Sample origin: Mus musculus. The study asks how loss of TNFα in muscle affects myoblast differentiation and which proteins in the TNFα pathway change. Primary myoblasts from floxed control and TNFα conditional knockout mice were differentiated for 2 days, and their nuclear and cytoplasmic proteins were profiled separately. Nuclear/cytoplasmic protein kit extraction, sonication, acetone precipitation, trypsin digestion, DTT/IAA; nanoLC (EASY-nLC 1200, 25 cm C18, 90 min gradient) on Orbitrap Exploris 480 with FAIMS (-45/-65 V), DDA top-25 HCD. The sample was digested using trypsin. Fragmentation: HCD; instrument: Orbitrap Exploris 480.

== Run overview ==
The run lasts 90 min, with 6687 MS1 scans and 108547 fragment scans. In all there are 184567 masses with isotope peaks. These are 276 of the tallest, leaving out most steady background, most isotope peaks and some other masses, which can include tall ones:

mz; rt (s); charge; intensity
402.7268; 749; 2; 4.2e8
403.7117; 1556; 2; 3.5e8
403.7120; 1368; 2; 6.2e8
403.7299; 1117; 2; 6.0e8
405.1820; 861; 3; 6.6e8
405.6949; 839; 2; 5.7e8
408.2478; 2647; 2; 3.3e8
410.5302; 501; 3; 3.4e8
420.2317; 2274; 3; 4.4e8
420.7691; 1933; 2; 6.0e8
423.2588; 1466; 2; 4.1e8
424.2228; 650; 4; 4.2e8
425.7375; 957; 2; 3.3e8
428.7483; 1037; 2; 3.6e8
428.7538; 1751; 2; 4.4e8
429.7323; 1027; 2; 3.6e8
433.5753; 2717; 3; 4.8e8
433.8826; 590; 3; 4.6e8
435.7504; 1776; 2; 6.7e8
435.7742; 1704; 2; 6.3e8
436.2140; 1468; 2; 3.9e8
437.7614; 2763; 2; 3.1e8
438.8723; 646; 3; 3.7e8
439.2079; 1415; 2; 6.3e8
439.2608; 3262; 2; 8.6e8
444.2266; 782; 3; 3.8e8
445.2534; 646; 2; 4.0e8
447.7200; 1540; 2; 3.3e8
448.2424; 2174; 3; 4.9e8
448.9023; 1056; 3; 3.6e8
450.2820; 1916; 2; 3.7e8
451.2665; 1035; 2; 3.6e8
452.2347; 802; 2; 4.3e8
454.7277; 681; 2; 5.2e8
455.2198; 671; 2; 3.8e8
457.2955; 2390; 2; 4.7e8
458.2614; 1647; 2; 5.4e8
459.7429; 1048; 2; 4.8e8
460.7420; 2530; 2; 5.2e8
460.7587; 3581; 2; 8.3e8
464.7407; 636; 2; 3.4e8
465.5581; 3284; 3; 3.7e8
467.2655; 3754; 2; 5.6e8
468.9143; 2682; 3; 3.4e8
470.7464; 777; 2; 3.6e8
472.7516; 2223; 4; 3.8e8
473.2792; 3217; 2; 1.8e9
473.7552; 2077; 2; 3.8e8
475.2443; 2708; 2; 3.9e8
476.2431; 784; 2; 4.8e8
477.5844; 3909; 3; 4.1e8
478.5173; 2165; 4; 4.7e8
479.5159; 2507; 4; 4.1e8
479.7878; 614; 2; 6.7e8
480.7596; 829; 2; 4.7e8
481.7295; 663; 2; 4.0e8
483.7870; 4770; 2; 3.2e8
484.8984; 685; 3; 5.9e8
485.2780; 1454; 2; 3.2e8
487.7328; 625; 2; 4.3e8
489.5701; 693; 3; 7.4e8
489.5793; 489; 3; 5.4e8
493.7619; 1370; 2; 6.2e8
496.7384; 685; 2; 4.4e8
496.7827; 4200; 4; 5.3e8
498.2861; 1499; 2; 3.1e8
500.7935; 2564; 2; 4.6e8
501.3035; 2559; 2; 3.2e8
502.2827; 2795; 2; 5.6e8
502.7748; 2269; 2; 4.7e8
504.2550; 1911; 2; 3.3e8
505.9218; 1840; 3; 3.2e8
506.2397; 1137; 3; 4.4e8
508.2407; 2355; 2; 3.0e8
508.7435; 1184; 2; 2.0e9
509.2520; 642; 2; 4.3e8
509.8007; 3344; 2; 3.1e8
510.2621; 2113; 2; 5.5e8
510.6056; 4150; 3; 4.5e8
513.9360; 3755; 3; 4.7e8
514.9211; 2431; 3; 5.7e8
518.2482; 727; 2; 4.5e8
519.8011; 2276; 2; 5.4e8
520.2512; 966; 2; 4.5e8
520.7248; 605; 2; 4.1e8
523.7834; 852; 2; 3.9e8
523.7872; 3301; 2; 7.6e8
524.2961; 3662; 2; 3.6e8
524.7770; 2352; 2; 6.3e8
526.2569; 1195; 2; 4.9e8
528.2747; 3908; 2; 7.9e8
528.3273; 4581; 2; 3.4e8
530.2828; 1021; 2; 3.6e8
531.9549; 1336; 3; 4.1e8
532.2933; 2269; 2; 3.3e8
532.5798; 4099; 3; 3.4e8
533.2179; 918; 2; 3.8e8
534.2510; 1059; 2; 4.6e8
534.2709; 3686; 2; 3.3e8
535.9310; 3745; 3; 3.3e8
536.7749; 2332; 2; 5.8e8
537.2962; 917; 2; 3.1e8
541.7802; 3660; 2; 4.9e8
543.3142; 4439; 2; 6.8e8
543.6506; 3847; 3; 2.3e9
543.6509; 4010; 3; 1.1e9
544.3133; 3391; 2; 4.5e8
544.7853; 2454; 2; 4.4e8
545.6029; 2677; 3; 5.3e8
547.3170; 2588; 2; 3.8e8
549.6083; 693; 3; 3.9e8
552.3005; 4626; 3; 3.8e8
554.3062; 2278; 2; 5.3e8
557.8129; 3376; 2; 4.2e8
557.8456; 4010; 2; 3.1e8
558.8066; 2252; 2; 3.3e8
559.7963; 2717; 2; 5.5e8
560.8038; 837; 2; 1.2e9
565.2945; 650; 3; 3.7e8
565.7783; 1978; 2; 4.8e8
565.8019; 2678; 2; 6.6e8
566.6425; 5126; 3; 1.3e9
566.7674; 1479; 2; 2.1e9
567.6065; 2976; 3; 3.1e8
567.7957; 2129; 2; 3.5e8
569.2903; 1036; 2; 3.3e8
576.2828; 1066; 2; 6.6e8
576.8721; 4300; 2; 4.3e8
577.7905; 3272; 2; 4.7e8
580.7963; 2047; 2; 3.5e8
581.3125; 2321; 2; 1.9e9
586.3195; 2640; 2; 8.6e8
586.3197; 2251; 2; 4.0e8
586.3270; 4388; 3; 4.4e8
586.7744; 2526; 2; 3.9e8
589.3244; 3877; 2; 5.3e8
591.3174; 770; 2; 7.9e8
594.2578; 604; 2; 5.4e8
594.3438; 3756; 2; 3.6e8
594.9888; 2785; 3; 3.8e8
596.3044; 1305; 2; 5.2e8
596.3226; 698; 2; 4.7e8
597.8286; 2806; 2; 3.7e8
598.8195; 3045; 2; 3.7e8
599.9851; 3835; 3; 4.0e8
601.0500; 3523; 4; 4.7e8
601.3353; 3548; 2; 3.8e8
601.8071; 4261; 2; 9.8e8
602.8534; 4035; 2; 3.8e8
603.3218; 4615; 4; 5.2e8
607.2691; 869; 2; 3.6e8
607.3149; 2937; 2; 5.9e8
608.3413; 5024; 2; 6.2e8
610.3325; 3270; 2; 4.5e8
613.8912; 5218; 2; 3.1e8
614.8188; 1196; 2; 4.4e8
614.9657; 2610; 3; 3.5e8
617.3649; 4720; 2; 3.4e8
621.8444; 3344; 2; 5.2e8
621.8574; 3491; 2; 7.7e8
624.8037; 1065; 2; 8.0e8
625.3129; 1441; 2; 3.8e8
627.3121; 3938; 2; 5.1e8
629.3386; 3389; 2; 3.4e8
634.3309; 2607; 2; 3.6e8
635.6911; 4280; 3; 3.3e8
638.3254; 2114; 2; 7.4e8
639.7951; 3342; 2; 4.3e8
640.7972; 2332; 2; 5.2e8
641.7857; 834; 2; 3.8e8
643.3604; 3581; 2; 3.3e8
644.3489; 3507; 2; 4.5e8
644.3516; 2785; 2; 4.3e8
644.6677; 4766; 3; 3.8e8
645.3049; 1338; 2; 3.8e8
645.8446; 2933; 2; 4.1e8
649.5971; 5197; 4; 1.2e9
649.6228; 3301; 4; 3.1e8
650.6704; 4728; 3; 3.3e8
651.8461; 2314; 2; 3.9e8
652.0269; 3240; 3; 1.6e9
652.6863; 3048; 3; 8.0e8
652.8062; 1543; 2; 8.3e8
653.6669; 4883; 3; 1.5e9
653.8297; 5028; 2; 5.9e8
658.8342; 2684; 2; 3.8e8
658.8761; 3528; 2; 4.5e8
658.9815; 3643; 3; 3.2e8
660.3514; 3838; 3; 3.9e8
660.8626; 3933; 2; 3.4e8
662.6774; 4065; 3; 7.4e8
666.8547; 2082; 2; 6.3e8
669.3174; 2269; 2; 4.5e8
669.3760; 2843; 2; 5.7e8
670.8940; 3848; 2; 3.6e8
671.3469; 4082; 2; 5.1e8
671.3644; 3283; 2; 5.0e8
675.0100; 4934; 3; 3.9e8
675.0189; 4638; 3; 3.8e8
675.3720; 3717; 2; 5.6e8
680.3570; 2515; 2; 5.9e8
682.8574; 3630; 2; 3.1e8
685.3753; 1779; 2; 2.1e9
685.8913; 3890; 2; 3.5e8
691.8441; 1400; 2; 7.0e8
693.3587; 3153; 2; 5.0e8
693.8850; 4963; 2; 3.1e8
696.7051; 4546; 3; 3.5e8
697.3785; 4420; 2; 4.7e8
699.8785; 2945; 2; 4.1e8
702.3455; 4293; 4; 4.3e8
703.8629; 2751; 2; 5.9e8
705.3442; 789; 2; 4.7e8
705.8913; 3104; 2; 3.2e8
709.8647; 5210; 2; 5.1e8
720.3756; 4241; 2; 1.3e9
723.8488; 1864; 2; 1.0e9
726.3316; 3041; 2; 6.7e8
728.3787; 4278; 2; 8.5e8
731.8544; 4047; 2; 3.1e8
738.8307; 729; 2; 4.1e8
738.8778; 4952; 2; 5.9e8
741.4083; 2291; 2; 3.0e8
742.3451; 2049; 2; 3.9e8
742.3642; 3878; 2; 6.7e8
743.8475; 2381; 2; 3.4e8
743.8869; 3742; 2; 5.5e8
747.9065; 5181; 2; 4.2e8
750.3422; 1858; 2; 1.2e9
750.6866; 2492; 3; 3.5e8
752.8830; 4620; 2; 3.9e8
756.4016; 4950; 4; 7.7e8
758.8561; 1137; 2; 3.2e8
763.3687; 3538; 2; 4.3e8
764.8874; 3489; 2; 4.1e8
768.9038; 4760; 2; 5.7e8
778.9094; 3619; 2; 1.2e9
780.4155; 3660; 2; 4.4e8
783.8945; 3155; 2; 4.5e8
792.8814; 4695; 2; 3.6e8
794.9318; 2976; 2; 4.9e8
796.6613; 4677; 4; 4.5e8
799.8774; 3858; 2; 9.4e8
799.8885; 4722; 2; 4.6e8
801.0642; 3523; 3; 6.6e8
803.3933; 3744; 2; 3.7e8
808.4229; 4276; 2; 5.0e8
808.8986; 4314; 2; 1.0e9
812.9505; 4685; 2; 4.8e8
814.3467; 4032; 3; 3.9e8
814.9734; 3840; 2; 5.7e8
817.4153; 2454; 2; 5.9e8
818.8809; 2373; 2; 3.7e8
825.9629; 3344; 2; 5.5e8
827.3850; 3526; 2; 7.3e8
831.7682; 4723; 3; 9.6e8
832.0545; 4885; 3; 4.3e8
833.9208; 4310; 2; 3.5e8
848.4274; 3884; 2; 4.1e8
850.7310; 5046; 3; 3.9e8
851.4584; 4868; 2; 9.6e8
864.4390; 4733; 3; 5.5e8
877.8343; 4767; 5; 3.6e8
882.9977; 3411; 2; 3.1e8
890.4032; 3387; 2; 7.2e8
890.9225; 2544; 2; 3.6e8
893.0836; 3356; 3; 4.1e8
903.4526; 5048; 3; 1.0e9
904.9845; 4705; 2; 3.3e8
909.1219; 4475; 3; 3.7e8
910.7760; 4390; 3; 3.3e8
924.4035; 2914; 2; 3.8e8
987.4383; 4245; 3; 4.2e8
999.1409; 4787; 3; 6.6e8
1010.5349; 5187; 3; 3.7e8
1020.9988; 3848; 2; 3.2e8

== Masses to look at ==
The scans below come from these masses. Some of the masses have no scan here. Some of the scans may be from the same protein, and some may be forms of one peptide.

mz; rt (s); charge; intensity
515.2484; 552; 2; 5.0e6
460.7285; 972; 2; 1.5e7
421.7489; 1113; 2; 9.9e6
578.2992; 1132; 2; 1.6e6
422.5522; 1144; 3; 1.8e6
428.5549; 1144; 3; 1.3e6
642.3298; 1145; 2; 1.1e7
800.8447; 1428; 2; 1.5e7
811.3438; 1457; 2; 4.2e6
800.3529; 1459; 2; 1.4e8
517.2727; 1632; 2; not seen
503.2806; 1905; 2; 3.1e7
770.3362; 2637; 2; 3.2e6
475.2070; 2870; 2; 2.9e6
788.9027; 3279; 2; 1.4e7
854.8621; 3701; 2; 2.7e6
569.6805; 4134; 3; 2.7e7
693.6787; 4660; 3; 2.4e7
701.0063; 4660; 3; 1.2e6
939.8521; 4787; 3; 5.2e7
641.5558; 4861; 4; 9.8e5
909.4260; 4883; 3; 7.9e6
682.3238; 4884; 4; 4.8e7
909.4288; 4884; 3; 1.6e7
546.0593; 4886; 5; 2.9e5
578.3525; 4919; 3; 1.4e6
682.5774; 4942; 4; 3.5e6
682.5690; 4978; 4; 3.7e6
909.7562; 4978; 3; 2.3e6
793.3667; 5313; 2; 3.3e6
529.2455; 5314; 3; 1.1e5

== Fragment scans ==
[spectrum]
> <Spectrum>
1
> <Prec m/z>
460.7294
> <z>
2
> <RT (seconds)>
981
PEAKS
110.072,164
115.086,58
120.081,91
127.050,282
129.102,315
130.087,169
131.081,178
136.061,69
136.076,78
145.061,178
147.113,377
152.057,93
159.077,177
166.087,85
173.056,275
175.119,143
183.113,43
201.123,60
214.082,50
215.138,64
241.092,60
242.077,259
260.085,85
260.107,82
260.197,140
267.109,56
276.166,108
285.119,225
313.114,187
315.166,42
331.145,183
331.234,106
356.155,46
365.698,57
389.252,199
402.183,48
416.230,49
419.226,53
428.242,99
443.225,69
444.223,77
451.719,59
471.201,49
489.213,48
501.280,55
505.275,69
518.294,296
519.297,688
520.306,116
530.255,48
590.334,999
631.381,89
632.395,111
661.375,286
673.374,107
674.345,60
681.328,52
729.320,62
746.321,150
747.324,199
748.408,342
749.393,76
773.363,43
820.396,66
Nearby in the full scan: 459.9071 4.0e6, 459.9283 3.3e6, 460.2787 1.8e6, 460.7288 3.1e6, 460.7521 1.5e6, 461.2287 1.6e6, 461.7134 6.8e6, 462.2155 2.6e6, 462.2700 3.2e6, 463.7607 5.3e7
Call: GDSAAGMAIK
How sure: very strong
Assigned peaks: y6 at 590.33; y5 at 519.30; y1 at 147.11; y8 at 748.41; y1-18 at 129.10; y7 at 661.38; b2 at 173.06; b3-18 at 242.08; b4-18 at 313.11; int AAGM at 331.15; a2 at 145.06; int SA-28 at 131.08; int SA at 159.08; y1-17 at 130.09; y2 at 260.20; y3 at 331.23; b3 at 260.09; int AGM at 260.11; y8-18^2+ at 365.70

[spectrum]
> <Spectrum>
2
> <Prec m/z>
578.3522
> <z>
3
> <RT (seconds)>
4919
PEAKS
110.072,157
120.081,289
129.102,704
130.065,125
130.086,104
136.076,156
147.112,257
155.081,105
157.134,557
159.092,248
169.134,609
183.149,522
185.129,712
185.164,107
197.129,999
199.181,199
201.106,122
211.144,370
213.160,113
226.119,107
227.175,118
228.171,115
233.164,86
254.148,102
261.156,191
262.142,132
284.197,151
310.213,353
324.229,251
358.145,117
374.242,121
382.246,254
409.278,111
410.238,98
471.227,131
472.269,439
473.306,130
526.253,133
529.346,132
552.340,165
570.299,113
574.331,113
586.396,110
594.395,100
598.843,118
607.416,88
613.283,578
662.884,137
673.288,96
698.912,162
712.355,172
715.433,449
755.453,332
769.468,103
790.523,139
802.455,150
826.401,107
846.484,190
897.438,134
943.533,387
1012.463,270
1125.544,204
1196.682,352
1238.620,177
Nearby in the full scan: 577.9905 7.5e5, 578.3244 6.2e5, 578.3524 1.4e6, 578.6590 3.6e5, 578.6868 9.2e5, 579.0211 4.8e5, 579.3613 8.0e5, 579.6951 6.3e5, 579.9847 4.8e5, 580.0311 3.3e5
Call: (+26)-VAIVKPGVPMEIVLNK
How sure: strong
Assigned peaks: b2 at 197.13; y1-18 at 129.10; a2 at 169.13; y6 at 715.43; y8^2+ at 472.27; y8 at 943.53; b3 at 310.21; y11 at 1196.68; y1 at 147.11; int VKPG at 382.25; y2 at 261.16; y7 at 846.48; int AIV at 284.20; b8 at 790.52; y12^2+ at 662.88; int PMEI at 471.23; y4 at 473.31; y3 at 374.24; y11^2+ at 598.84; int PME at 358.15; int PMEIV at 570.30; b11^2+ at 574.33; b4 at 409.28; y5 at 586.40; y1-17 at 130.09

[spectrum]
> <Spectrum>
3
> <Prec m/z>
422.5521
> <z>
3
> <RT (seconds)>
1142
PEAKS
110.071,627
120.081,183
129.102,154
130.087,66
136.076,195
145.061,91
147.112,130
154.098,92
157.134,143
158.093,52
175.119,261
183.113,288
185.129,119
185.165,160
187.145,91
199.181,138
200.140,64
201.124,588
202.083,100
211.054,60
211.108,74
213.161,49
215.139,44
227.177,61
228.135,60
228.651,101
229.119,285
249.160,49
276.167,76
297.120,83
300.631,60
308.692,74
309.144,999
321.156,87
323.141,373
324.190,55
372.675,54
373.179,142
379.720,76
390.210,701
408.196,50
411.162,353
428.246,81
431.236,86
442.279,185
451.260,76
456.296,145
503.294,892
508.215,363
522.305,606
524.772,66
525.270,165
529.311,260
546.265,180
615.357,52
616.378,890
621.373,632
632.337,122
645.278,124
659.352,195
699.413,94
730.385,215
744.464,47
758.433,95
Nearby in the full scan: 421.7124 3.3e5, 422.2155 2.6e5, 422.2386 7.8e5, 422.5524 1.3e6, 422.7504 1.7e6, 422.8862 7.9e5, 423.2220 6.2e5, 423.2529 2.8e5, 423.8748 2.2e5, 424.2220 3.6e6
Call: QAD(-h2o)NPHVALYR
How sure: strong
Assigned peaks: y5 at 621.37; immonium H at 110.07; y4 at 522.31; b6^2+ at 323.14; b5 at 508.22; b4 at 411.16; y1 at 175.12; immonium Y at 136.08; b10^2+ at 546.27; b6 at 645.28; y6 at 758.43; y2-17 at 321.16; b3 at 297.12; y7^2+ at 428.25; y6^2+ at 379.72; y9-18^2+ at 524.77; b7^2+ at 372.68; y1-17 at 158.09; b8^2+ at 408.20

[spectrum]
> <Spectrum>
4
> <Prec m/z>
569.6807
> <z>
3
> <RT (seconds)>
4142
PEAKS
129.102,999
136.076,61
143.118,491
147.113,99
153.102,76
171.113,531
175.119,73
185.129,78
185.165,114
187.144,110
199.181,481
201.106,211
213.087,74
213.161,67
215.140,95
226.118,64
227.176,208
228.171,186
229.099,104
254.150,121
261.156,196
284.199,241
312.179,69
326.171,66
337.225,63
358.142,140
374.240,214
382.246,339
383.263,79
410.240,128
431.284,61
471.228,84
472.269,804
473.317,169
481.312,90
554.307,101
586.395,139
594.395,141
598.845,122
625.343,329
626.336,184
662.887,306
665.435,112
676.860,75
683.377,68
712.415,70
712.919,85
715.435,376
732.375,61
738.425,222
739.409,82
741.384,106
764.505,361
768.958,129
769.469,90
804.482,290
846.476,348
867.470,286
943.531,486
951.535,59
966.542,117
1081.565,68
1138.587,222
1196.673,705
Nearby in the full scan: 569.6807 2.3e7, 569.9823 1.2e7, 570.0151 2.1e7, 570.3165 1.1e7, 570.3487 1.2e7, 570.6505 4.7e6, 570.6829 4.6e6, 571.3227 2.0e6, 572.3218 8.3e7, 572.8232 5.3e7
Compared with scan 2, the neutral mass is about 26.01 Da lighter. Recurring here: that scan's y5, y6, y7, y8, y8^2+, y11, y11^2+ and y12^2+. Shifted by that mass: scan 2's b2 to 171.11, b3 to 284.20, b4 to 383.26, b8 to 764.51.
Call: VAIVKPGVPMEIVLNK
How sure: very strong
Assigned peaks: y1-18 at 129.10; y8^2+ at 472.27; y11 at 1196.67; b2 at 171.11; a2 at 143.12; y8 at 943.53; y6 at 715.44; b8 at 764.51; y7 at 846.48; int VKPG at 382.25; y12^2+ at 662.89; y15^2+ at 804.48; b3 at 284.20; y3 at 374.24; int PM-28 at 201.11; y2 at 261.16; int VK at 228.17; int PME at 358.14; y5 at 586.40; y14^2+ at 768.96; y11^2+ at 598.85; int PGV at 254.15; int IV-28 at 185.17; b7 at 665.44; int PM at 229.10; y1 at 147.11; y13^2+ iso1 at 712.92; int PMEI at 471.23; b4 at 383.26; int AI at 185.13; b2-18 at 153.10; y13^2+ at 712.42; int PMEIVL at 683.38; int IV at 213.16; b9^2+ at 431.28
Likely also present: LLETLGDVEIAELHR, 3+, precursor 569.98. Ions: y1 at 175.12; b2 at 227.18; y2 at 312.18; y4 at 554.31; y5 at 625.34; y6 at 738.43; y7 at 867.47; y8 at 966.54; y9 at 1081.57; y10 at 1138.59

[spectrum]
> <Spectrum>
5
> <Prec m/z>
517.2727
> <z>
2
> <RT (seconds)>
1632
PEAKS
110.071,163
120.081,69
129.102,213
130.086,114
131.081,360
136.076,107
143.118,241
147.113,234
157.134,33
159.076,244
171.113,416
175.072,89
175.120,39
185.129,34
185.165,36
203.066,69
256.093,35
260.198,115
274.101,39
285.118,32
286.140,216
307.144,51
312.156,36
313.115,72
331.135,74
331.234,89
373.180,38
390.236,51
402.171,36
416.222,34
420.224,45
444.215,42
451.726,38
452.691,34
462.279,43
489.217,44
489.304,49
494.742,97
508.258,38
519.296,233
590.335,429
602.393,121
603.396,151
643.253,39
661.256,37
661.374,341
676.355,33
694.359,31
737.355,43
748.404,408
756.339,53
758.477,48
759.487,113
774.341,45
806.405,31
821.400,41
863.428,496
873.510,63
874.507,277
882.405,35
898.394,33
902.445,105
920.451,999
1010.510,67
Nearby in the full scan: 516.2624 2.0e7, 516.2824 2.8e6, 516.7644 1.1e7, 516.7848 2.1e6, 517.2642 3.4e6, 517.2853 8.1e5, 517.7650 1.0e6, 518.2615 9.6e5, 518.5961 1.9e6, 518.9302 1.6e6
Compared with scan 1, the neutral mass is about 113.09 Da heavier. The peaks in common include scan 1's y1, y2, y3, y5, y6, y7 and y8. Moved by the same mass: that scan's b2 to 286.14 (b3 here).
Call: LGDSAAGMAIK
How sure: very strong
Assigned peaks: y10 at 920.45; y9 at 863.43; y6 at 590.34; b2 at 171.11; y8 at 748.40; int SA-28 at 131.08; y7 at 661.37; int SA at 159.08; a2 at 143.12; y1 at 147.11; y5 at 519.30; b3 at 286.14; y1-18 at 129.10; y2 at 260.20; y1-17 at 130.09; y10-18 at 902.45; int DS-28 at 175.07; y3 at 331.23; int DS at 203.07; b9-18 at 756.34; b9 at 774.34; y4 at 462.28; y10-18^2+ at 451.73; int AI at 185.13; int AI-28 at 157.13

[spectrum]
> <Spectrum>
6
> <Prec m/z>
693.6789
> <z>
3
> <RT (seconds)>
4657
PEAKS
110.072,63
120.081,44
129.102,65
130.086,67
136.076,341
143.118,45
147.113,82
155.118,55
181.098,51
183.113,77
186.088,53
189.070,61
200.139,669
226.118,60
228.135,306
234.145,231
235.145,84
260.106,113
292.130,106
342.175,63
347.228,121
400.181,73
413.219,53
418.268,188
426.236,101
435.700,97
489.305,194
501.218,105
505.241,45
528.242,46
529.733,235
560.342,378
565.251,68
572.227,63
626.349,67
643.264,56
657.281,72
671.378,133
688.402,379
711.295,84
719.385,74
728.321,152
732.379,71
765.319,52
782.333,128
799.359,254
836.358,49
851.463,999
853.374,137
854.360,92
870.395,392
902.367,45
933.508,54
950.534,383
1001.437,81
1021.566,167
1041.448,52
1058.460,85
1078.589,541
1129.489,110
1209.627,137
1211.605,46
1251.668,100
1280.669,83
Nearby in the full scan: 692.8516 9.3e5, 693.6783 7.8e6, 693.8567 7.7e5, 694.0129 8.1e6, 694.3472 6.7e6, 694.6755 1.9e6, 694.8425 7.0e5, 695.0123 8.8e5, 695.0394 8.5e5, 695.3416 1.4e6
Call: NINADEAAAMGAVYQAAALSK
How sure: very strong
Assigned peaks: y8 at 851.46; a2 at 200.14; y11 at 1078.59; b9 at 870.40; y9 at 950.53; y7 at 688.40; y6 at 560.34; immonium Y at 136.08; b2 at 228.14; b8 at 799.36; y2 at 234.15; y5 at 489.31; y4 at 418.27; y10 at 1021.57; b7 at 728.32; y12 at 1209.63; b9-17 at 853.37; y7-17 at 671.38; b8-17 at 782.33; y3 at 347.23; int AMG at 260.11; b12 at 1129.49; int YQ at 292.13; y8^2+ at 426.24; b11 at 1058.46; b7-17 at 711.30; y13 at 1280.67; y1 at 147.11; b10 at 1001.44; b6 at 657.28; y1-17 at 130.09; y1-18 at 129.10; b3 at 342.18; int MG at 189.07; y9-17 at 933.51; b4 at 413.22; int NA at 186.09; b5 at 528.24

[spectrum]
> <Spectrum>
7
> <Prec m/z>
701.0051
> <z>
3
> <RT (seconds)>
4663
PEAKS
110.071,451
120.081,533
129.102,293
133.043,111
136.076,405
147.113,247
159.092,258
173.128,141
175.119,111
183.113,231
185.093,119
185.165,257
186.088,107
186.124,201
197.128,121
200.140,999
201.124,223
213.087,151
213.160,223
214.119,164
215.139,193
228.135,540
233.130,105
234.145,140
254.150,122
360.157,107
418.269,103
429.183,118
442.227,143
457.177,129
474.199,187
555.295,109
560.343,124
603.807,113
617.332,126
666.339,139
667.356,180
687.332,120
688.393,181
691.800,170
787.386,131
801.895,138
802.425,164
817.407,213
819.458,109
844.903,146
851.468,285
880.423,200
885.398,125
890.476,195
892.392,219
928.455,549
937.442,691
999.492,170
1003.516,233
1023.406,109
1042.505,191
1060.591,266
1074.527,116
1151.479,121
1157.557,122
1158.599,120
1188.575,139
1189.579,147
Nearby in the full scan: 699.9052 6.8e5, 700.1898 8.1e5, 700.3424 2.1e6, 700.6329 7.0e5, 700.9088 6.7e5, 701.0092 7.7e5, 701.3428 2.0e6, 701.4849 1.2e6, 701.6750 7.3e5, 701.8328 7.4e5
Relative to scan 6, the neutral mass is about 21.98 Da heavier. The peaks in common include that scan's b2, y1, y2, y4, y6, y7 and y8. Moved by the same mass: scan 6's b9 to 892.39, b10 to 1023.41, b12 to 1151.48.
Call: NINADEAAAMGAVYQAAALSK, carrying a sodium ion in place of a proton (+21.982 Da) at an undetermined site
How sure: strong
Assigned peaks: a2 at 200.14; y19^2+ at 937.44; b2 at 228.14; immonium Y at 136.08; y1-18 at 129.10; y8 at 851.47; y11-18 at 1060.59; y1 at 147.11; y4-17^2+ at 201.12; b9 at 892.39; y18^2+ at 880.42; y7 at 688.39; y14-18^2+ at 667.36; int AAA at 214.12; y17^2+ at 844.90; y2 at 234.15; y16^2+ at 787.39; y6 at 560.34; b12 at 1151.48; b10 at 1023.41; y4 at 418.27

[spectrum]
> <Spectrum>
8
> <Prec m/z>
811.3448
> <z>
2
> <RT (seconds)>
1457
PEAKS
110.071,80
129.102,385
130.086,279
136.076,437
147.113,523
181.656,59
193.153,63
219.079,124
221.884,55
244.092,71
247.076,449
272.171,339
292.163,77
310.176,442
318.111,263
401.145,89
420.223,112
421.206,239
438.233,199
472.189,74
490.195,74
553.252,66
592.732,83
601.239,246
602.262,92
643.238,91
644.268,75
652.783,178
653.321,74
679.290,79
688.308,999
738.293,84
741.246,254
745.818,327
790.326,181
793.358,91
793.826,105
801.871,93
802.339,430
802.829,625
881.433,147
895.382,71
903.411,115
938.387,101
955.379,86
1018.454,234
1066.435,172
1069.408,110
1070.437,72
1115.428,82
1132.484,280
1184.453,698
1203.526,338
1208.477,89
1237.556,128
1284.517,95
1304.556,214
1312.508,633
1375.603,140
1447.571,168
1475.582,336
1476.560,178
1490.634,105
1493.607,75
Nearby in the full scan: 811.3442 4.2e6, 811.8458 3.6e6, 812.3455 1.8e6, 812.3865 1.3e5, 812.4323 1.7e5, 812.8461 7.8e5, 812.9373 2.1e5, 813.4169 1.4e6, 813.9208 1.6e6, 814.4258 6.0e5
Call: MDATANDITNDQYK with a sodium ion in place of a proton (+21.982 Da) (unlocalised)
How sure: strong
Assigned peaks: y12^2+ at 688.31; b11 at 1184.45; b12 at 1312.51; prec-17^2+ at 802.83; y1 at 147.11; b2 at 247.08; y2 at 310.18; immonium Y at 136.08; prec-18^2+ at 802.34; y1-18 at 129.10; y10 at 1203.53; b13 at 1475.58; y13^2+ at 745.82; y9 at 1132.48; y1-17 at 130.09; b3 at 318.11; b7 at 741.25; y3-17 at 421.21; y8 at 1018.45; y11 at 1304.56; y3 at 438.23; y11^2+ at 652.78; a13 at 1447.57; y7 at 881.43; y12 at 1375.60; a2 at 219.08; y3-18 at 420.22; b10 at 1069.41; y13 at 1490.63; a12 at 1284.52; y10^2+ at 602.26; b4-18 at 401.15; b9 at 955.38; y12-18^2+ at 679.29; y2-18 at 292.16; y11-17^2+ at 644.27; b5 at 490.20; b5-18 at 472.19; int DQ at 244.09; y4 at 553.25

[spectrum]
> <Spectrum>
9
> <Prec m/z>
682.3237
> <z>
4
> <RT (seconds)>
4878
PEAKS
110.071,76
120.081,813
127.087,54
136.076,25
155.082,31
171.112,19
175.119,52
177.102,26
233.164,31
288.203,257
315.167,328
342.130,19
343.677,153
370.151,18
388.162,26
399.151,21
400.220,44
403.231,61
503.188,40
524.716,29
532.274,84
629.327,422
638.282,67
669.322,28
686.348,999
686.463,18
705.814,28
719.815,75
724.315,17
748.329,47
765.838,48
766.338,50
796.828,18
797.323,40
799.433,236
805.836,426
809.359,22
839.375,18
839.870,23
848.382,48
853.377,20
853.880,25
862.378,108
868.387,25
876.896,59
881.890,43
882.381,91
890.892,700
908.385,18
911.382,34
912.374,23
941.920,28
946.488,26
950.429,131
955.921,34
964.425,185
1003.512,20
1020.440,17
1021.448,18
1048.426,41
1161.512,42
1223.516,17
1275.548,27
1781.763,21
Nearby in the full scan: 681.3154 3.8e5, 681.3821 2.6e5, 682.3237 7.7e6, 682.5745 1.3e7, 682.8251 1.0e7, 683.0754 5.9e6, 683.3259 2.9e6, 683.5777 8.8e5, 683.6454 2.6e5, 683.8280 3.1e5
Call: YSHDFNFHINYGDLGFLGPEDLR
How sure: very strong
Assigned peaks: y6 at 686.35; immonium F at 120.08; b15^2+ at 890.89; b13^2+ at 805.84; y5 at 629.33; y5^2+ at 315.17; y2 at 288.20; y7 at 799.43; b16^2+ at 964.43; y6^2+ at 343.68; b14^2+ at 862.38; b15-17^2+ at 882.38; y4 at 532.27; immonium H at 110.07; b11^2+ at 719.82; b10^2+ at 638.28; y3 at 403.23; int GP-28 at 127.09; y1 at 175.12; b12^2+ at 748.33; y7^2+ at 400.22; b15-18^2+ at 881.89; b9 at 1161.51; b8 at 1048.43; b4 at 503.19; b13-17^2+ at 797.32; b16-17^2+ at 955.92; int GP at 155.08; b8^2+ at 524.72; y6-17 at 669.32; b10 at 1275.55; b3 at 388.16; immonium Y at 136.08; b14-18^2+ iso1 at 853.88; int GPED at 399.15; y9 at 1003.51; b14-18^2+ at 853.38; int PED at 342.13; int LG at 171.11; b13-18^2+ at 796.83; b3-18 at 370.15; a8 iso1 at 1021.45; a8 at 1020.44

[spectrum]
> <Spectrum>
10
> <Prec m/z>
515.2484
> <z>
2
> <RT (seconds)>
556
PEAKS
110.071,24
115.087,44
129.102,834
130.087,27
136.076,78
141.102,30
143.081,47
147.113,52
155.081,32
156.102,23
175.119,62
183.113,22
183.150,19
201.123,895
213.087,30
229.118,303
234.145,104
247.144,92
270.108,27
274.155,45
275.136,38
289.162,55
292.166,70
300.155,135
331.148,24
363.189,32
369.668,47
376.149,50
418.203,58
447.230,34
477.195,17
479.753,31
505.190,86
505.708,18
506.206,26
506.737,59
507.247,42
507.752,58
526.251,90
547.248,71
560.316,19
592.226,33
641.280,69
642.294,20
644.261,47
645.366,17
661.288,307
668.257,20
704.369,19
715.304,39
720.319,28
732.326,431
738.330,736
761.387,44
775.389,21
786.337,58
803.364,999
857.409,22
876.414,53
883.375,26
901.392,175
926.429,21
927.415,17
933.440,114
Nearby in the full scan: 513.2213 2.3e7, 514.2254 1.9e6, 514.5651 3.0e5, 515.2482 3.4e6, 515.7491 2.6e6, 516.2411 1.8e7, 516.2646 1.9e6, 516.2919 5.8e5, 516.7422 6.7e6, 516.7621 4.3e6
Call: KYPDYESK
How sure: very strong
Assigned peaks: y1-18 at 129.10; y6 at 738.33; y7 at 901.39; y2 at 234.15; y4 at 526.25; int PDYE at 505.19; immonium Y at 136.08; b2 at 292.17; y5 at 641.28; prec-17^2+ at 506.74; y1 at 147.11; int YPD at 376.15; y6^2+ at 369.67; b2-18 at 274.16; b2-17 at 275.14; int PDYES at 592.23; y3 at 363.19; y6-18 at 720.32; y1-17 at 130.09; b7 at 883.38

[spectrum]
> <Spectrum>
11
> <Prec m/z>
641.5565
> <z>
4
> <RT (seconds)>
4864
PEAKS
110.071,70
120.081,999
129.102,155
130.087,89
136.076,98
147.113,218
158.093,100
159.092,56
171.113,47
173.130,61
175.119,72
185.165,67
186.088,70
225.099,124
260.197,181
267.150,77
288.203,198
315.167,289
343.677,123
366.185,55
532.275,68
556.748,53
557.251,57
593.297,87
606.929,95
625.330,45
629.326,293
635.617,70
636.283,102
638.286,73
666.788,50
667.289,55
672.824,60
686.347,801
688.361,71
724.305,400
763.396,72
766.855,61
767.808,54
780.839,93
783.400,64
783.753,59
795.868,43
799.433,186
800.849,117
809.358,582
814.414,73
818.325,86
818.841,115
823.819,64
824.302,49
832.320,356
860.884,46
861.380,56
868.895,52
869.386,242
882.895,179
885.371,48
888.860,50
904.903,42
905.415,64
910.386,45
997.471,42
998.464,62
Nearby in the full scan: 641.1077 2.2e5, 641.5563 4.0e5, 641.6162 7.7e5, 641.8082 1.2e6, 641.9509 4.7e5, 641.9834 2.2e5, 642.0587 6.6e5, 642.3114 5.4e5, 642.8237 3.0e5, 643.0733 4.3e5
Against scan 9, the neutral mass is about 163.07 Da lighter. The peaks in common include that scan's y1, y2, y4, y5, y5^2+, y6, y6^2+ and y7. Shifted by that mass, divided by the ion's charge: that scan's b3 to 225.10 (b2 here), b8 to 885.37 (b7 here), b10^2+ to 556.75 (b9^2+ here), b11^2+ to 638.29 (b10^2+ here), b12^2+ to 666.79 (b11^2+ here).
Call: SHDFNFHINYGDLGFLGPEDLR
How sure: very strong
Assigned peaks: immonium F at 120.08; y6 at 686.35; b14^2+ at 809.36; b12^2+ at 724.31; y5 at 629.33; y5^2+ at 315.17; y2 at 288.20; y7 at 799.43; b15^2+ at 882.90; b2 at 225.10; y6^2+ at 343.68; b14-17^2+ at 800.85; y1-17 at 158.09; immonium Y at 136.08; b13^2+ at 780.84; b10^2+ at 638.29; y1 at 175.12; immonium H at 110.07; y4 at 532.28; b9^2+ iso1 at 557.25; b11^2+ iso1 at 667.29; b9^2+ at 556.75; b11^2+ at 666.79; b7 at 885.37; int LG at 171.11

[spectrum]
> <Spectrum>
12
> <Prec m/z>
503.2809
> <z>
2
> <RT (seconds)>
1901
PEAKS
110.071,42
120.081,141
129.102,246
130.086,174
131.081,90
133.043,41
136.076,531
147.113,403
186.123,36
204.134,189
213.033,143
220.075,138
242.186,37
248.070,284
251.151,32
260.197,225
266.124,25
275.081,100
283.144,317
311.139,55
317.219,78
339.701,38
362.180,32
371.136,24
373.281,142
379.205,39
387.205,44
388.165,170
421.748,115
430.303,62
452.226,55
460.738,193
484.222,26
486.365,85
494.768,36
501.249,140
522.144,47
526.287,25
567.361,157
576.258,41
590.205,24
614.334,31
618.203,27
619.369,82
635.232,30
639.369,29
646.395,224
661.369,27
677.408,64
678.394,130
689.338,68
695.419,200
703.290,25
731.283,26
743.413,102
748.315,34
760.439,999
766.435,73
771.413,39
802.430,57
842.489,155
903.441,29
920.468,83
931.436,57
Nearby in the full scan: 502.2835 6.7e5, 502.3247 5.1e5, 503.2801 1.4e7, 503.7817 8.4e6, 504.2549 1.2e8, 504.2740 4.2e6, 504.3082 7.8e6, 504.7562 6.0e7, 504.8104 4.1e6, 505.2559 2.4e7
Call: YFQHLLGK
How sure: very strong
Assigned peaks: immonium Y at 136.08; y1 at 147.11; a2 at 283.14; y1-18 at 129.10; y6 at 695.42; y2 at 204.13; y1-17 at 130.09; y5 at 567.36; y7 at 842.49; immonium F at 120.08; y6-17 at 678.39; y7^2+ at 421.75; y3 at 317.22; b5 at 689.34; y4 at 430.30; b6 at 802.43; b2 at 311.14; immonium H at 110.07; b4 at 576.26; y6-17^2+ at 339.70; y2-18 at 186.12; prec-17^2+ at 494.77; int HL at 251.15; int QH at 266.12
Likely also present: SC(cam)NC(cam)LLLK, 2+, precursor 504.26. Ions: b2 at 248.07; y2 at 260.20; y3 at 373.28; y4 at 486.37; b4 at 522.14; b5 at 635.23; y5 at 646.40; b6 at 748.32; y6 at 760.44; y7 at 920.47

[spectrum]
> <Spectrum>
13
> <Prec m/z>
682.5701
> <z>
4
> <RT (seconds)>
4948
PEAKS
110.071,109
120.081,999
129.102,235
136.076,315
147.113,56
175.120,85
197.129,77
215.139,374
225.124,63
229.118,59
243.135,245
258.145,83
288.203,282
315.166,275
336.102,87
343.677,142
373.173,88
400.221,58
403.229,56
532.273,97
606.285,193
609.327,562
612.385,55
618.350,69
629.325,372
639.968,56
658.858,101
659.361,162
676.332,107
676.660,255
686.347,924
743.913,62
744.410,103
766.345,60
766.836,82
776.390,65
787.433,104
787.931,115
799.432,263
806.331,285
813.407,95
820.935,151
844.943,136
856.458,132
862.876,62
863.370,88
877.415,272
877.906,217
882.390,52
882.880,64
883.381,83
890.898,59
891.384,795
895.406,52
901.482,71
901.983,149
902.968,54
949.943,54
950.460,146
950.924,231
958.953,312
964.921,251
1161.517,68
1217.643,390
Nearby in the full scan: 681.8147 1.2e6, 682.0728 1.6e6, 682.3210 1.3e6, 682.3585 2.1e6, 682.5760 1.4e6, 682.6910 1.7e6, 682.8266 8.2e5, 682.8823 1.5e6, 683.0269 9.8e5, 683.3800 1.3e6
Compared with scan 9, this peptide measures about 0.99 Da heavier. Shared peaks include that scan's y3, y4, y5, y5^2+, y6, y6^2+, y7 and y7^2+. Moved by the same mass, divided by the ion's charge: scan 9's b13^2+ to 806.33, b14^2+ to 862.88, b15^2+ to 891.38, b16^2+ to 964.92.
Call: YSHDFNFHIN(deam)YGDLGFLGPEDLR
How sure: moderate
Runners-up: YSHDFN(deam)FHINYGDLGFLGPEDLR - very weak
The fragments leave the site open.
Assigned peaks, taking the likeliest candidate: immonium F at 120.08; y6 at 686.35; b15^2+ at 891.38; y5 at 629.33; immonium Y at 136.08; b13^2+ at 806.33; y2 at 288.20; y5^2+ at 315.17; y7 at 799.43; b16^2+ at 964.92; y6^2+ at 343.68; immonium H at 110.07; y4 at 532.27; b14^2+ iso1 at 863.37; y1 at 175.12; b9 at 1161.52; b14^2+ at 862.88; int IN(deam) at 229.12; y7^2+ at 400.22; y3 at 403.23

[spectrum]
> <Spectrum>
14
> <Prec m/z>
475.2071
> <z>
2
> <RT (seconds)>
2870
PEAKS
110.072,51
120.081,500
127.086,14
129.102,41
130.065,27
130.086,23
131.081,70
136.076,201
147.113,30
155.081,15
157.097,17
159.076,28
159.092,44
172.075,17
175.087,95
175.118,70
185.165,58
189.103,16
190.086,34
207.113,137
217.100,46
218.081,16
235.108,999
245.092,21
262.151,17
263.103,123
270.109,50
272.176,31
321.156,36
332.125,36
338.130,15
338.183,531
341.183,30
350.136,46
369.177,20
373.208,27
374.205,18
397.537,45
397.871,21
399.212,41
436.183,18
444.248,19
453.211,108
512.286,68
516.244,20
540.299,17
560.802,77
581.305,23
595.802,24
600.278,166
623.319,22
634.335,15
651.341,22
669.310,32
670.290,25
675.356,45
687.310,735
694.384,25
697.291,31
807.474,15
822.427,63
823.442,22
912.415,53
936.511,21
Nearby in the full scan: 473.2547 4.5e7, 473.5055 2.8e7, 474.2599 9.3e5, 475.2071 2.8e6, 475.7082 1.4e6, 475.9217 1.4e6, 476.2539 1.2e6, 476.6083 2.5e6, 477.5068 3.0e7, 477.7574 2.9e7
Call: DFSFDYR
How sure: very strong
Assigned peaks: a2 at 235.11; y5 at 687.31; y2 at 338.18; immonium F at 120.08; immonium Y at 136.08; y4 at 600.28; b2 at 263.10; y3 at 453.21; y1 at 175.12; b3 at 350.14; y2-17 at 321.16; b3-18 at 332.13; y5-17 at 670.29; b2-18 at 245.09; y3-17 at 436.18

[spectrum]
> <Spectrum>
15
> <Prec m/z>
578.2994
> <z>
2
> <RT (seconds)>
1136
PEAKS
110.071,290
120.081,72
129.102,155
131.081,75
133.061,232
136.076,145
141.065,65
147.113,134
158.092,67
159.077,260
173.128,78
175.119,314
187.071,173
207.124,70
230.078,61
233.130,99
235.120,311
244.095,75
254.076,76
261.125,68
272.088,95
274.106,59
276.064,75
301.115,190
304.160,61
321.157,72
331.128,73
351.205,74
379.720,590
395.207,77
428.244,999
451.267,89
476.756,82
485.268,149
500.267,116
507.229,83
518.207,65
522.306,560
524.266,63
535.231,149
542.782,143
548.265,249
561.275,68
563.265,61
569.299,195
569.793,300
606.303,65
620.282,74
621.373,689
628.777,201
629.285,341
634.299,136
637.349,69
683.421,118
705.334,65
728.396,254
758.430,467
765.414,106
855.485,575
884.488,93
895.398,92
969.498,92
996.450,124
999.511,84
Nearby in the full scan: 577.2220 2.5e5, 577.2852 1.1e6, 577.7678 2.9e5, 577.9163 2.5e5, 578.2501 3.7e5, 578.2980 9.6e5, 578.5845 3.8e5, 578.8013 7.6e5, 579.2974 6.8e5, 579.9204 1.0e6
Compared with scan 3, the neutral mass is about 110.05 Da lighter. Recurring here: scan 3's y1, y4, y5, y6, y6^2+ and y7^2+. Shifted by that mass: scan 3's b3 to 187.07 (b2 here), b4 to 301.12 (b3 here), b6 to 535.23 (b5 here).
Call: ADNPHVALYR
How sure: very strong
Assigned peaks: y7^2+ at 428.24; y5 at 621.37; y6^2+ at 379.72; y7 at 855.49; y4 at 522.31; y6 at 758.43; y1 at 175.12; int PH at 235.12; immonium H at 110.07; a2 at 159.08; prec-18^2+ at 569.30; b3 at 301.12; b2 at 187.07; y8^2+ at 485.27; b5 at 535.23; immonium Y at 136.08; y9^2+ at 542.78; b6 at 634.30; y3 at 451.27; a5 at 507.23; y8-17^2+ at 476.76; y2-17 at 321.16; int PH-28 at 207.12; y1-17 at 158.09; b7 at 705.33; a6 at 606.30; int DN at 230.08

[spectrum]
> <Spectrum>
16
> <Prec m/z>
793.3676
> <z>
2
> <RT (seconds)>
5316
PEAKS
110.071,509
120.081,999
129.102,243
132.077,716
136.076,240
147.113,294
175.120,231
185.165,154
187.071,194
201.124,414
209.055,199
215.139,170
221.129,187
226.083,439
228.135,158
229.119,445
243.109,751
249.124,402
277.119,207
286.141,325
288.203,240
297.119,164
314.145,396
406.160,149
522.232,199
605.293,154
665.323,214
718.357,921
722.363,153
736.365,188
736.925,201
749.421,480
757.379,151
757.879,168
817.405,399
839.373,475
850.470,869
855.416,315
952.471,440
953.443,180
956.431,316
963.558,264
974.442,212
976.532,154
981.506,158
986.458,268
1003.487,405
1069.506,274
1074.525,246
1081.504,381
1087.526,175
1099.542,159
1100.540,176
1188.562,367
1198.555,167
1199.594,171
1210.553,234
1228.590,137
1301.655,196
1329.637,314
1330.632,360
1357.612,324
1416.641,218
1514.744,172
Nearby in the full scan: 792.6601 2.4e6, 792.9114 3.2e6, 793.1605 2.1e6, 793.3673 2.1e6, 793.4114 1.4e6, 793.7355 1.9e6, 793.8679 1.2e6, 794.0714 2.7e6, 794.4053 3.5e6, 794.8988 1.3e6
Call: VEFEELCADLFDR
How sure: very strong
Assigned peaks: immonium F at 120.08; y6-18 at 718.36; y7 at 839.37; b2 at 229.12; y8 at 952.47; a2 at 201.12; y9 at 1081.50; y11 at 1357.61; y10 at 1210.55; y1 at 175.12; y5 at 665.32; y6 at 736.37; int EFE at 406.16

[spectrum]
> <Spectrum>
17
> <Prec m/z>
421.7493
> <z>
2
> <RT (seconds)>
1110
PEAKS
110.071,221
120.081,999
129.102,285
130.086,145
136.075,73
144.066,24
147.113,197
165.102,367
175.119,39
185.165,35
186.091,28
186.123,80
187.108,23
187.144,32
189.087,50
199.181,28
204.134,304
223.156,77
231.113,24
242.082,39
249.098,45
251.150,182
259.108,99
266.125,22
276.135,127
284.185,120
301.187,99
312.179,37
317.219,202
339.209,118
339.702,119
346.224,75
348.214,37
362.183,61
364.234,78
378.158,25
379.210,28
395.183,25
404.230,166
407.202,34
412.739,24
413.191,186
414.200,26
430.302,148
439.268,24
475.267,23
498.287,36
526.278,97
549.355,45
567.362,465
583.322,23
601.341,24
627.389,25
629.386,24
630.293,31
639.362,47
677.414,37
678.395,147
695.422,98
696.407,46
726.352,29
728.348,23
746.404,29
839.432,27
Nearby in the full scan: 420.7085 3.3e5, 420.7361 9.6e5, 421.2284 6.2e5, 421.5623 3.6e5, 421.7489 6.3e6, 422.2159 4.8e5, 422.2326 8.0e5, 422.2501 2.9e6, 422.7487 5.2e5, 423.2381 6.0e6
Compared with scan 12, this peptide measures about 163.06 Da lighter. The peaks in common include scan 12's y1, y2, y3, y4, y5 and y6. Shifted by that mass: that scan's b4 to 413.19 (b3 here), b5 to 526.28 (b4 here), b6 to 639.36 (b5 here).
Call: FQHLLGK
How sure: very strong
Assigned peaks: immonium F at 120.08; y5 at 567.36; y2 at 204.13; y1-18 at 129.10; immonium H at 110.07; y3 at 317.22; y1 at 147.11; b3 at 413.19; int HL at 251.15; y4 at 430.30; y6-17 at 678.40; y1-17 at 130.09; b2 at 276.14; y5^2+ at 284.19; y6-17^2+ at 339.70; b2-17 at 259.11; y6 at 695.42; b4 at 526.28; y2-18 at 186.12; int HLL at 364.23; int HL-28 at 223.16; b5 at 639.36; y6^2+ at 348.21; a4 at 498.29; int QHL at 379.21; b3-18 at 395.18; prec-18^2+ at 412.74; y2-17 at 187.11; int QH at 266.13

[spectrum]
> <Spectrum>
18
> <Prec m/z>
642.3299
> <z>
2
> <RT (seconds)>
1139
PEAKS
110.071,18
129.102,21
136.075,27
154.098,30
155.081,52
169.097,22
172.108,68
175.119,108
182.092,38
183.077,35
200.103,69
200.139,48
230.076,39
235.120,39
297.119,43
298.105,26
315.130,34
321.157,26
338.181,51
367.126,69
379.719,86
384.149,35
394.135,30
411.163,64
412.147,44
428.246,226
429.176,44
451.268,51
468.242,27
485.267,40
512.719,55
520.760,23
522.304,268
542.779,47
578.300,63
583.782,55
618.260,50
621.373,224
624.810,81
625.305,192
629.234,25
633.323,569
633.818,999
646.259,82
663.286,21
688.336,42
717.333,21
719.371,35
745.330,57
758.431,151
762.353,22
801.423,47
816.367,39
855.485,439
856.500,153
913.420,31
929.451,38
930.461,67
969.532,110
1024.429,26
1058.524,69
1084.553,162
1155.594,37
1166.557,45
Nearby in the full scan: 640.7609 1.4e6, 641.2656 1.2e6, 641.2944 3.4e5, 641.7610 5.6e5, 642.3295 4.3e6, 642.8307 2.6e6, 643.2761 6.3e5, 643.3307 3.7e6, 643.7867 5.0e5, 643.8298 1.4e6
Relative to scan 3, this peptide measures about 18.01 Da heavier. The peaks in common include that scan's y1, y4, y5, y6, y6^2+ and y7^2+. Moved by the same mass: scan 3's b3 to 315.13, b4 to 429.18, b6 to 663.29.
Call: QADNPHVALYR
How sure: very strong
Assigned peaks: prec-17^2+ at 633.82; prec-18^2+ at 633.32; y7 at 855.49; y4 at 522.30; y7^2+ at 428.25; y5 at 621.37; y9 at 1084.55; y6 at 758.43; y8 at 969.53; y1 at 175.12; y6^2+ at 379.72; b6-17 at 646.26; b2 at 200.10; a2 at 172.11; b4-18 at 411.16; y10^2+ at 578.30; b7-17 at 745.33; y2 at 338.18; y3 at 451.27; y9^2+ at 542.78; b4 at 429.18; b4-17 at 412.15; b3-18 at 297.12; y8^2+ at 485.27; int PH at 235.12; b8-17 at 816.37; int DN at 230.08; b2-18 at 182.09; b9-17 at 929.45; y10 at 1155.59; b2-17 at 183.08; b3 at 315.13; immonium Y at 136.08; y2-17 at 321.16; b3-17 at 298.11; b7 at 762.35; b6 at 663.29; immonium H at 110.07

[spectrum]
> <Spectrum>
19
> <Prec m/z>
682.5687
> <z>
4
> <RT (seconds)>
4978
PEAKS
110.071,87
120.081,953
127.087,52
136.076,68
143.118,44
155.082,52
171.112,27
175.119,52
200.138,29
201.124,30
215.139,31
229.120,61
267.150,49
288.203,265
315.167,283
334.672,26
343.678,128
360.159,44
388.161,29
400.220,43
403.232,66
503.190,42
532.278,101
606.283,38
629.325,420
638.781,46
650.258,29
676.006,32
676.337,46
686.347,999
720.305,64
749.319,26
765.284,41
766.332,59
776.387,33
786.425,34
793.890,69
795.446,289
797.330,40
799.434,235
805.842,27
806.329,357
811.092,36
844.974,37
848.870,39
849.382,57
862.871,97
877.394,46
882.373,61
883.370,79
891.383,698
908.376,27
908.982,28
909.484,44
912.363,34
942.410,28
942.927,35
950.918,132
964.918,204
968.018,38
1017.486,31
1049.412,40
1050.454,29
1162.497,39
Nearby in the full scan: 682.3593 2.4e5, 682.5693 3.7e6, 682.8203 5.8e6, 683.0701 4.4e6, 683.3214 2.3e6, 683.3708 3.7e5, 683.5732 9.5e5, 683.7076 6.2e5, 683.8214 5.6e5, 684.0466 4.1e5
Against scan 9, the neutral mass is about 0.98 Da heavier. Recurring here: that scan's y3, y4, y5, y5^2+, y6, y6^2+, y7 and y7^2+. Shifted by that mass, divided by the ion's charge: scan 9's b8 to 1049.41, b9 to 1162.50, b11^2+ to 720.31, b13^2+ to 806.33, b14^2+ to 862.87.
Call: YSHDFN(deam)FHINYGDLGFLGPEDLR
How sure: very strong
Assigned peaks: y6 at 686.35; immonium F at 120.08; b15^2+ at 891.38; y5 at 629.33; b13^2+ at 806.33; y5^2+ at 315.17; y2 at 288.20; y7 at 799.43; b16^2+ at 964.92; y6^2+ at 343.68; y4 at 532.28; b14^2+ at 862.87; immonium H at 110.07; immonium Y at 136.08; y3 at 403.23; b11^2+ at 720.31; b15-18^2+ at 882.37; int DL at 229.12; int GP at 155.08; y1 at 175.12; int GP-28 at 127.09; int LG-28 at 143.12; y7^2+ at 400.22; b4 at 503.19; b6 at 765.28; b13-18^2+ at 797.33; b8 at 1049.41; b9 at 1162.50; int DL-28 at 201.12; b3 at 388.16; b5 at 650.26; int LG at 171.11; y6-18^2+ at 334.67

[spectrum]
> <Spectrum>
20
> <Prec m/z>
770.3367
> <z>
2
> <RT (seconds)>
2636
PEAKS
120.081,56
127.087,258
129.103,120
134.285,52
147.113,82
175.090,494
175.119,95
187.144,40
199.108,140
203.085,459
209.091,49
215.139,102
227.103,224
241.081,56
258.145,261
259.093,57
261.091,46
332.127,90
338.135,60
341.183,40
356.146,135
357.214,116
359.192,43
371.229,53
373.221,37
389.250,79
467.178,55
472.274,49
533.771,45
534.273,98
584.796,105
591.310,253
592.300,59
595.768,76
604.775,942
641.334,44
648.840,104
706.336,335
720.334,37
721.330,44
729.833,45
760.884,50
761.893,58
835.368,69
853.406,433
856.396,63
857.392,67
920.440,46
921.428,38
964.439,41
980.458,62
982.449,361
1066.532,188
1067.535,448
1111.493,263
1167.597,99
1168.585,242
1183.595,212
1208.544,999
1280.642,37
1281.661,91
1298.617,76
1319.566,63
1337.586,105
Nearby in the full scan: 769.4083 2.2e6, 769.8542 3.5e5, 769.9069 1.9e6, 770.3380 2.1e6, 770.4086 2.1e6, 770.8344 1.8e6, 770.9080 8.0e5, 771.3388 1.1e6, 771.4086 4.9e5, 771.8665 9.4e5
Call: AMEPEEFDSDTLR
How sure: very strong
Assigned peaks: y10 at 1208.54; y10^2+ at 604.78; a2 at 175.09; b2 at 203.09; y7 at 853.41; y8 at 982.45; y6 at 706.34; y9 at 1111.49; y5 at 591.31; int EP at 227.10; int EP-28 at 199.11; int EPE at 356.15; y11 at 1337.59; int TL at 215.14; y1 at 175.12; b3 at 332.13; y3 at 389.25; y10-18^2+ at 595.77; y11-18 at 1319.57; int EPE-18 at 338.14; int EE at 259.09; int EE-18 at 241.08; immonium F at 120.08; int EP-18 at 209.09; int ME at 261.09; y8-18 at 964.44; int TL-28 at 187.14

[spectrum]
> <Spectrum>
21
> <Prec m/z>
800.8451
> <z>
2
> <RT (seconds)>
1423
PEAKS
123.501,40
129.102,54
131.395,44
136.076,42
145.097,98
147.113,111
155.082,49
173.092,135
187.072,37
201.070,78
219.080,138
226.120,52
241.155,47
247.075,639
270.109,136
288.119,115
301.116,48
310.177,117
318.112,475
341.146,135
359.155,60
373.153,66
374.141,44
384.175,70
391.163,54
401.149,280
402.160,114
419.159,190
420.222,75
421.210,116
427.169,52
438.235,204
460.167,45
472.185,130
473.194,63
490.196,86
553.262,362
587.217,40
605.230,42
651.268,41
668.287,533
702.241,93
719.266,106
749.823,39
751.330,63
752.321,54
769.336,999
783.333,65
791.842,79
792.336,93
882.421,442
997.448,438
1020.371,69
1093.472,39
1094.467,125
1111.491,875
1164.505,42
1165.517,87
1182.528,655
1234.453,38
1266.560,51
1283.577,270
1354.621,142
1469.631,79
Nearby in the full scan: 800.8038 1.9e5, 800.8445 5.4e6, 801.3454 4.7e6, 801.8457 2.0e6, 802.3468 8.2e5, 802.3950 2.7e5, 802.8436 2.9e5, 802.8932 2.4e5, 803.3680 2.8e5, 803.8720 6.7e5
Relative to scan 8, this peptide measures about 21.00 Da lighter. The peaks in common include that scan's b2, b3, b5, y1, y2, y3 and y4. Moved by the same mass: that scan's y8 to 997.45, y9 to 1111.49, y10 to 1182.53, y11 to 1283.58, y12 to 1354.62.
Call: MDATANDITN(deam)DQYK
How sure: very strong
Assigned peaks: y6 at 769.34; y9 at 1111.49; y10 at 1182.53; b2 at 247.08; y5 at 668.29; b3 at 318.11; y7 at 882.42; y8 at 997.45; y4 at 553.26; b4-18 at 401.15; y11 at 1283.58; y3 at 438.24; b4 at 419.16; y12 at 1354.62; a2 at 219.08; int DAT-18 at 270.11; int AT at 173.09; b5-18 at 472.19; y9-17 at 1094.47; y2 at 310.18; y3-17 at 421.21; int DAT at 288.12; int TAND at 402.16; y1 at 147.11; b7 at 719.27; int AT-28 at 145.10; b7-17 at 702.24; prec-17^2+ at 792.34; b5 at 490.20; y13 at 1469.63; prec-18^2+ at 791.84; y3-18 at 420.22; y6-18 at 751.33; int DATA at 359.16; a4 at 391.16; y1-18 at 129.10; y11-17 at 1266.56; int AT-18 at 155.08; int AND at 301.12; int TN(deam)DQ at 460.17; immonium Y at 136.08; y5-17 at 651.27; b6-17 at 587.22; y9-18 at 1093.47; int DA at 187.07

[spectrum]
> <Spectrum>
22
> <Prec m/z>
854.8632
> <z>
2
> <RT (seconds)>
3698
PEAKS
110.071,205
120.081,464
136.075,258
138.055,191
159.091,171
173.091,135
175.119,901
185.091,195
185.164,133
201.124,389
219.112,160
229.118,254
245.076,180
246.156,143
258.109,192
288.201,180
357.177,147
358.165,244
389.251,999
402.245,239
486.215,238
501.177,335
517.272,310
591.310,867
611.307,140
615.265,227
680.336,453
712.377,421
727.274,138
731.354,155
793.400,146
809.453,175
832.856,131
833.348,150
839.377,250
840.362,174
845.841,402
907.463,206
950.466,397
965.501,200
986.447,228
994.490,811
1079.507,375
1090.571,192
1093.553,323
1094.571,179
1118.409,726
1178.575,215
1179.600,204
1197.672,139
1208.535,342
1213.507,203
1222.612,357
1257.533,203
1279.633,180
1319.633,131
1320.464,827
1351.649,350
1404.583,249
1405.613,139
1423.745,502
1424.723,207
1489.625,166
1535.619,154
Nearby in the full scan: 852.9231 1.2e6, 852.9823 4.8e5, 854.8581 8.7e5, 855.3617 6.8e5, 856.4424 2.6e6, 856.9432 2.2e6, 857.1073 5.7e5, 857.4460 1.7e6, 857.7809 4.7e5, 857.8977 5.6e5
Compared with scan 20, the neutral mass is about 169.05 Da heavier. The peaks in common include that scan's y1, y3, y5 and y10. Shifted by that mass: scan 20's b3 to 501.18 (b4 here).
Call: FAMEPEEFDSDTLR and a sodium ion in place of a proton (+21.982 Da), position not fixed by the fragments
How sure: strong
Assigned peaks: y3 at 389.25; y1 at 175.12; y5 at 591.31; b11 at 1320.46; b9 at 1118.41; immonium F at 120.08; prec-18^2+ at 845.84; y10 at 1208.54; b4 at 501.18; y2 at 288.20; b2 at 219.11; b6 at 727.27

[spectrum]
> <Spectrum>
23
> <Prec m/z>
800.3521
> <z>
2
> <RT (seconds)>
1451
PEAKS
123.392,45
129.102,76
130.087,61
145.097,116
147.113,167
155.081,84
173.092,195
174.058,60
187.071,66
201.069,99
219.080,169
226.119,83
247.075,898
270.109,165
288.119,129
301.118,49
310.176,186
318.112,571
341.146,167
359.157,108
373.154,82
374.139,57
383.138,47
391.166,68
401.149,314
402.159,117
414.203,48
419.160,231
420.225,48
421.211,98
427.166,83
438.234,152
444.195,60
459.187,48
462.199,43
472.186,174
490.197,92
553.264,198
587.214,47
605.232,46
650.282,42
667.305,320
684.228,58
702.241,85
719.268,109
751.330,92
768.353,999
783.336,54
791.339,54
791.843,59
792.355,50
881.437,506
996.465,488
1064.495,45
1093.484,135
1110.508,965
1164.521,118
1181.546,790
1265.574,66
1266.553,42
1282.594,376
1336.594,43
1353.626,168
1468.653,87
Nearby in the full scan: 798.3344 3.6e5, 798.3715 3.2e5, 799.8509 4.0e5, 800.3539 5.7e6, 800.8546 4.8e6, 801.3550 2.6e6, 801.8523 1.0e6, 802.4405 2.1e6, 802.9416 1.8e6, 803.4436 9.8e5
Relative to scan 21, the neutral mass is about 0.99 Da lighter. Recurring here: scan 21's b3, b4, b5, b7, y1, y2, y3 and y4. Shifted by that mass: scan 21's y5 to 667.31, y6 to 768.35, y7 to 881.44, y8 to 996.47, y9 to 1110.51.
Call: MDATANDITNDQYK
How sure: very strong
Assigned peaks: y6 at 768.35; y9 at 1110.51; b2 at 247.08; y10 at 1181.55; b3 at 318.11; y7 at 881.44; y8 at 996.47; y11 at 1282.59; y5 at 667.31; b4-18 at 401.15; b4 at 419.16; y4 at 553.26; int AT at 173.09; y2 at 310.18; b5-18 at 472.19; a2 at 219.08; y12 at 1353.63; y1 at 147.11; int DAT-18 at 270.11; y3 at 438.23; y9-17 at 1093.48; int DAT at 288.12; y10-17 at 1164.52; int TAND at 402.16; int AT-28 at 145.10; b7 at 719.27; int DATA at 359.16; y3-17 at 421.21; y6-17 at 751.33; b5 at 490.20; y13 at 1468.65; b7-17 at 702.24; int AT-18 at 155.08; y1-18 at 129.10; a4 at 391.17; y11-17 at 1265.57; int DA at 187.07; y1-17 at 130.09; prec-17^2+ at 791.84; prec-18^2+ at 791.34; y3-18 at 420.23; int TNDQ at 459.19; b6-17 at 587.21; a5 at 462.20; y12-17 at 1336.59; y5-17 at 650.28

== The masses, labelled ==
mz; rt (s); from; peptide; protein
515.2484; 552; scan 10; KYPDYESK; Hyou1
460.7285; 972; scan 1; GDSAAGMAIK; Hyou1
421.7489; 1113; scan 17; FQHLLGK; Hyou1
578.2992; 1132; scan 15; ADNPHVALYR; Hyou1
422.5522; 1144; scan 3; QAD(-h2o)NPHVALYR; Hyou1
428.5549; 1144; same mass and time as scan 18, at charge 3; QADNPHVALYR; Hyou1
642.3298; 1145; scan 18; QADNPHVALYR; Hyou1
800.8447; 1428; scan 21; MDATANDITN(deam)DQYK; Pdia4
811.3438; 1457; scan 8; MDATANDITNDQYK with a sodium ion in place of a proton (+21.982 Da); the site is not settled; Pdia4
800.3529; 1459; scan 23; MDATANDITNDQYK; Pdia4
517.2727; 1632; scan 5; LGDSAAGMAIK; Hyou1
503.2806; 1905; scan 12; YFQHLLGK; Hyou1
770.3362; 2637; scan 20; AMEPEEFDSDTLR; Pdia4
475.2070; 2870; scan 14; DFSFDYR; Pdia4
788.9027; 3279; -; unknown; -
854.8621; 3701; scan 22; FAMEPEEFDSDTLR and a sodium ion in place of a proton (+21.982 Da), position not fixed by the fragments; Pdia4
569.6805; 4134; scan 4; VAIVKPGVPMEIVLNK; Hyou1
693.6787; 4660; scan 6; NINADEAAAMGAVYQAAALSK; Hyou1
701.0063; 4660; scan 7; NINADEAAAMGAVYQAAALSK with a sodium ion in place of a proton (+21.982 Da); the site is not settled; Hyou1
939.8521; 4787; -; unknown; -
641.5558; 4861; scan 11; SHDFNFHINYGDLGFLGPEDLR; Hyou1
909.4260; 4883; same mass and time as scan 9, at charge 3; YSHDFNFHINYGDLGFLGPEDLR; Hyou1
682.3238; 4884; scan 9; YSHDFNFHINYGDLGFLGPEDLR; Hyou1
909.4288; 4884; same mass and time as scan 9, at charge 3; YSHDFNFHINYGDLGFLGPEDLR; Hyou1
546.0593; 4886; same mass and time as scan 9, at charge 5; YSHDFNFHINYGDLGFLGPEDLR; Hyou1
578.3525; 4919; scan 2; (+26)-VAIVKPGVPMEIVLNK; Hyou1
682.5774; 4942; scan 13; YSHDFNFHIN(deam)YGDLGFLGPEDLR (site uncertain); Hyou1
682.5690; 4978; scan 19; YSHDFN(deam)FHINYGDLGFLGPEDLR; Hyou1
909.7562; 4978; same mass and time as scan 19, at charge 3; YSHDFN(deam)FHINYGDLGFLGPEDLR; Hyou1
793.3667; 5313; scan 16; VEFEELCADLFDR; Hyou1
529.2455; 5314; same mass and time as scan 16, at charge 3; VEFEELCADLFDR; Hyou1

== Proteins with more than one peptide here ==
- Scans 1, 2, 3, 4, 5, 6, 7, 9, 10, 11, 12, 13, 15, 16, 17, 18 and 19: 12 peptides of Hypoxia up-regulated protein 1 (Hyou1, Q9JKR6). These scans cover residues 47-62, 81-91, 99-117, 346-358, 408-428, 487-509 and 530-537 of its 999 residues.
- Scans 8, 14, 20, 21, 22 and 23: 4 peptides of Protein disulfide-isomerase A4 (Pdia4, P08003). These scans cover residues 415-421, 479-492 and 576-589 of its 638 residues.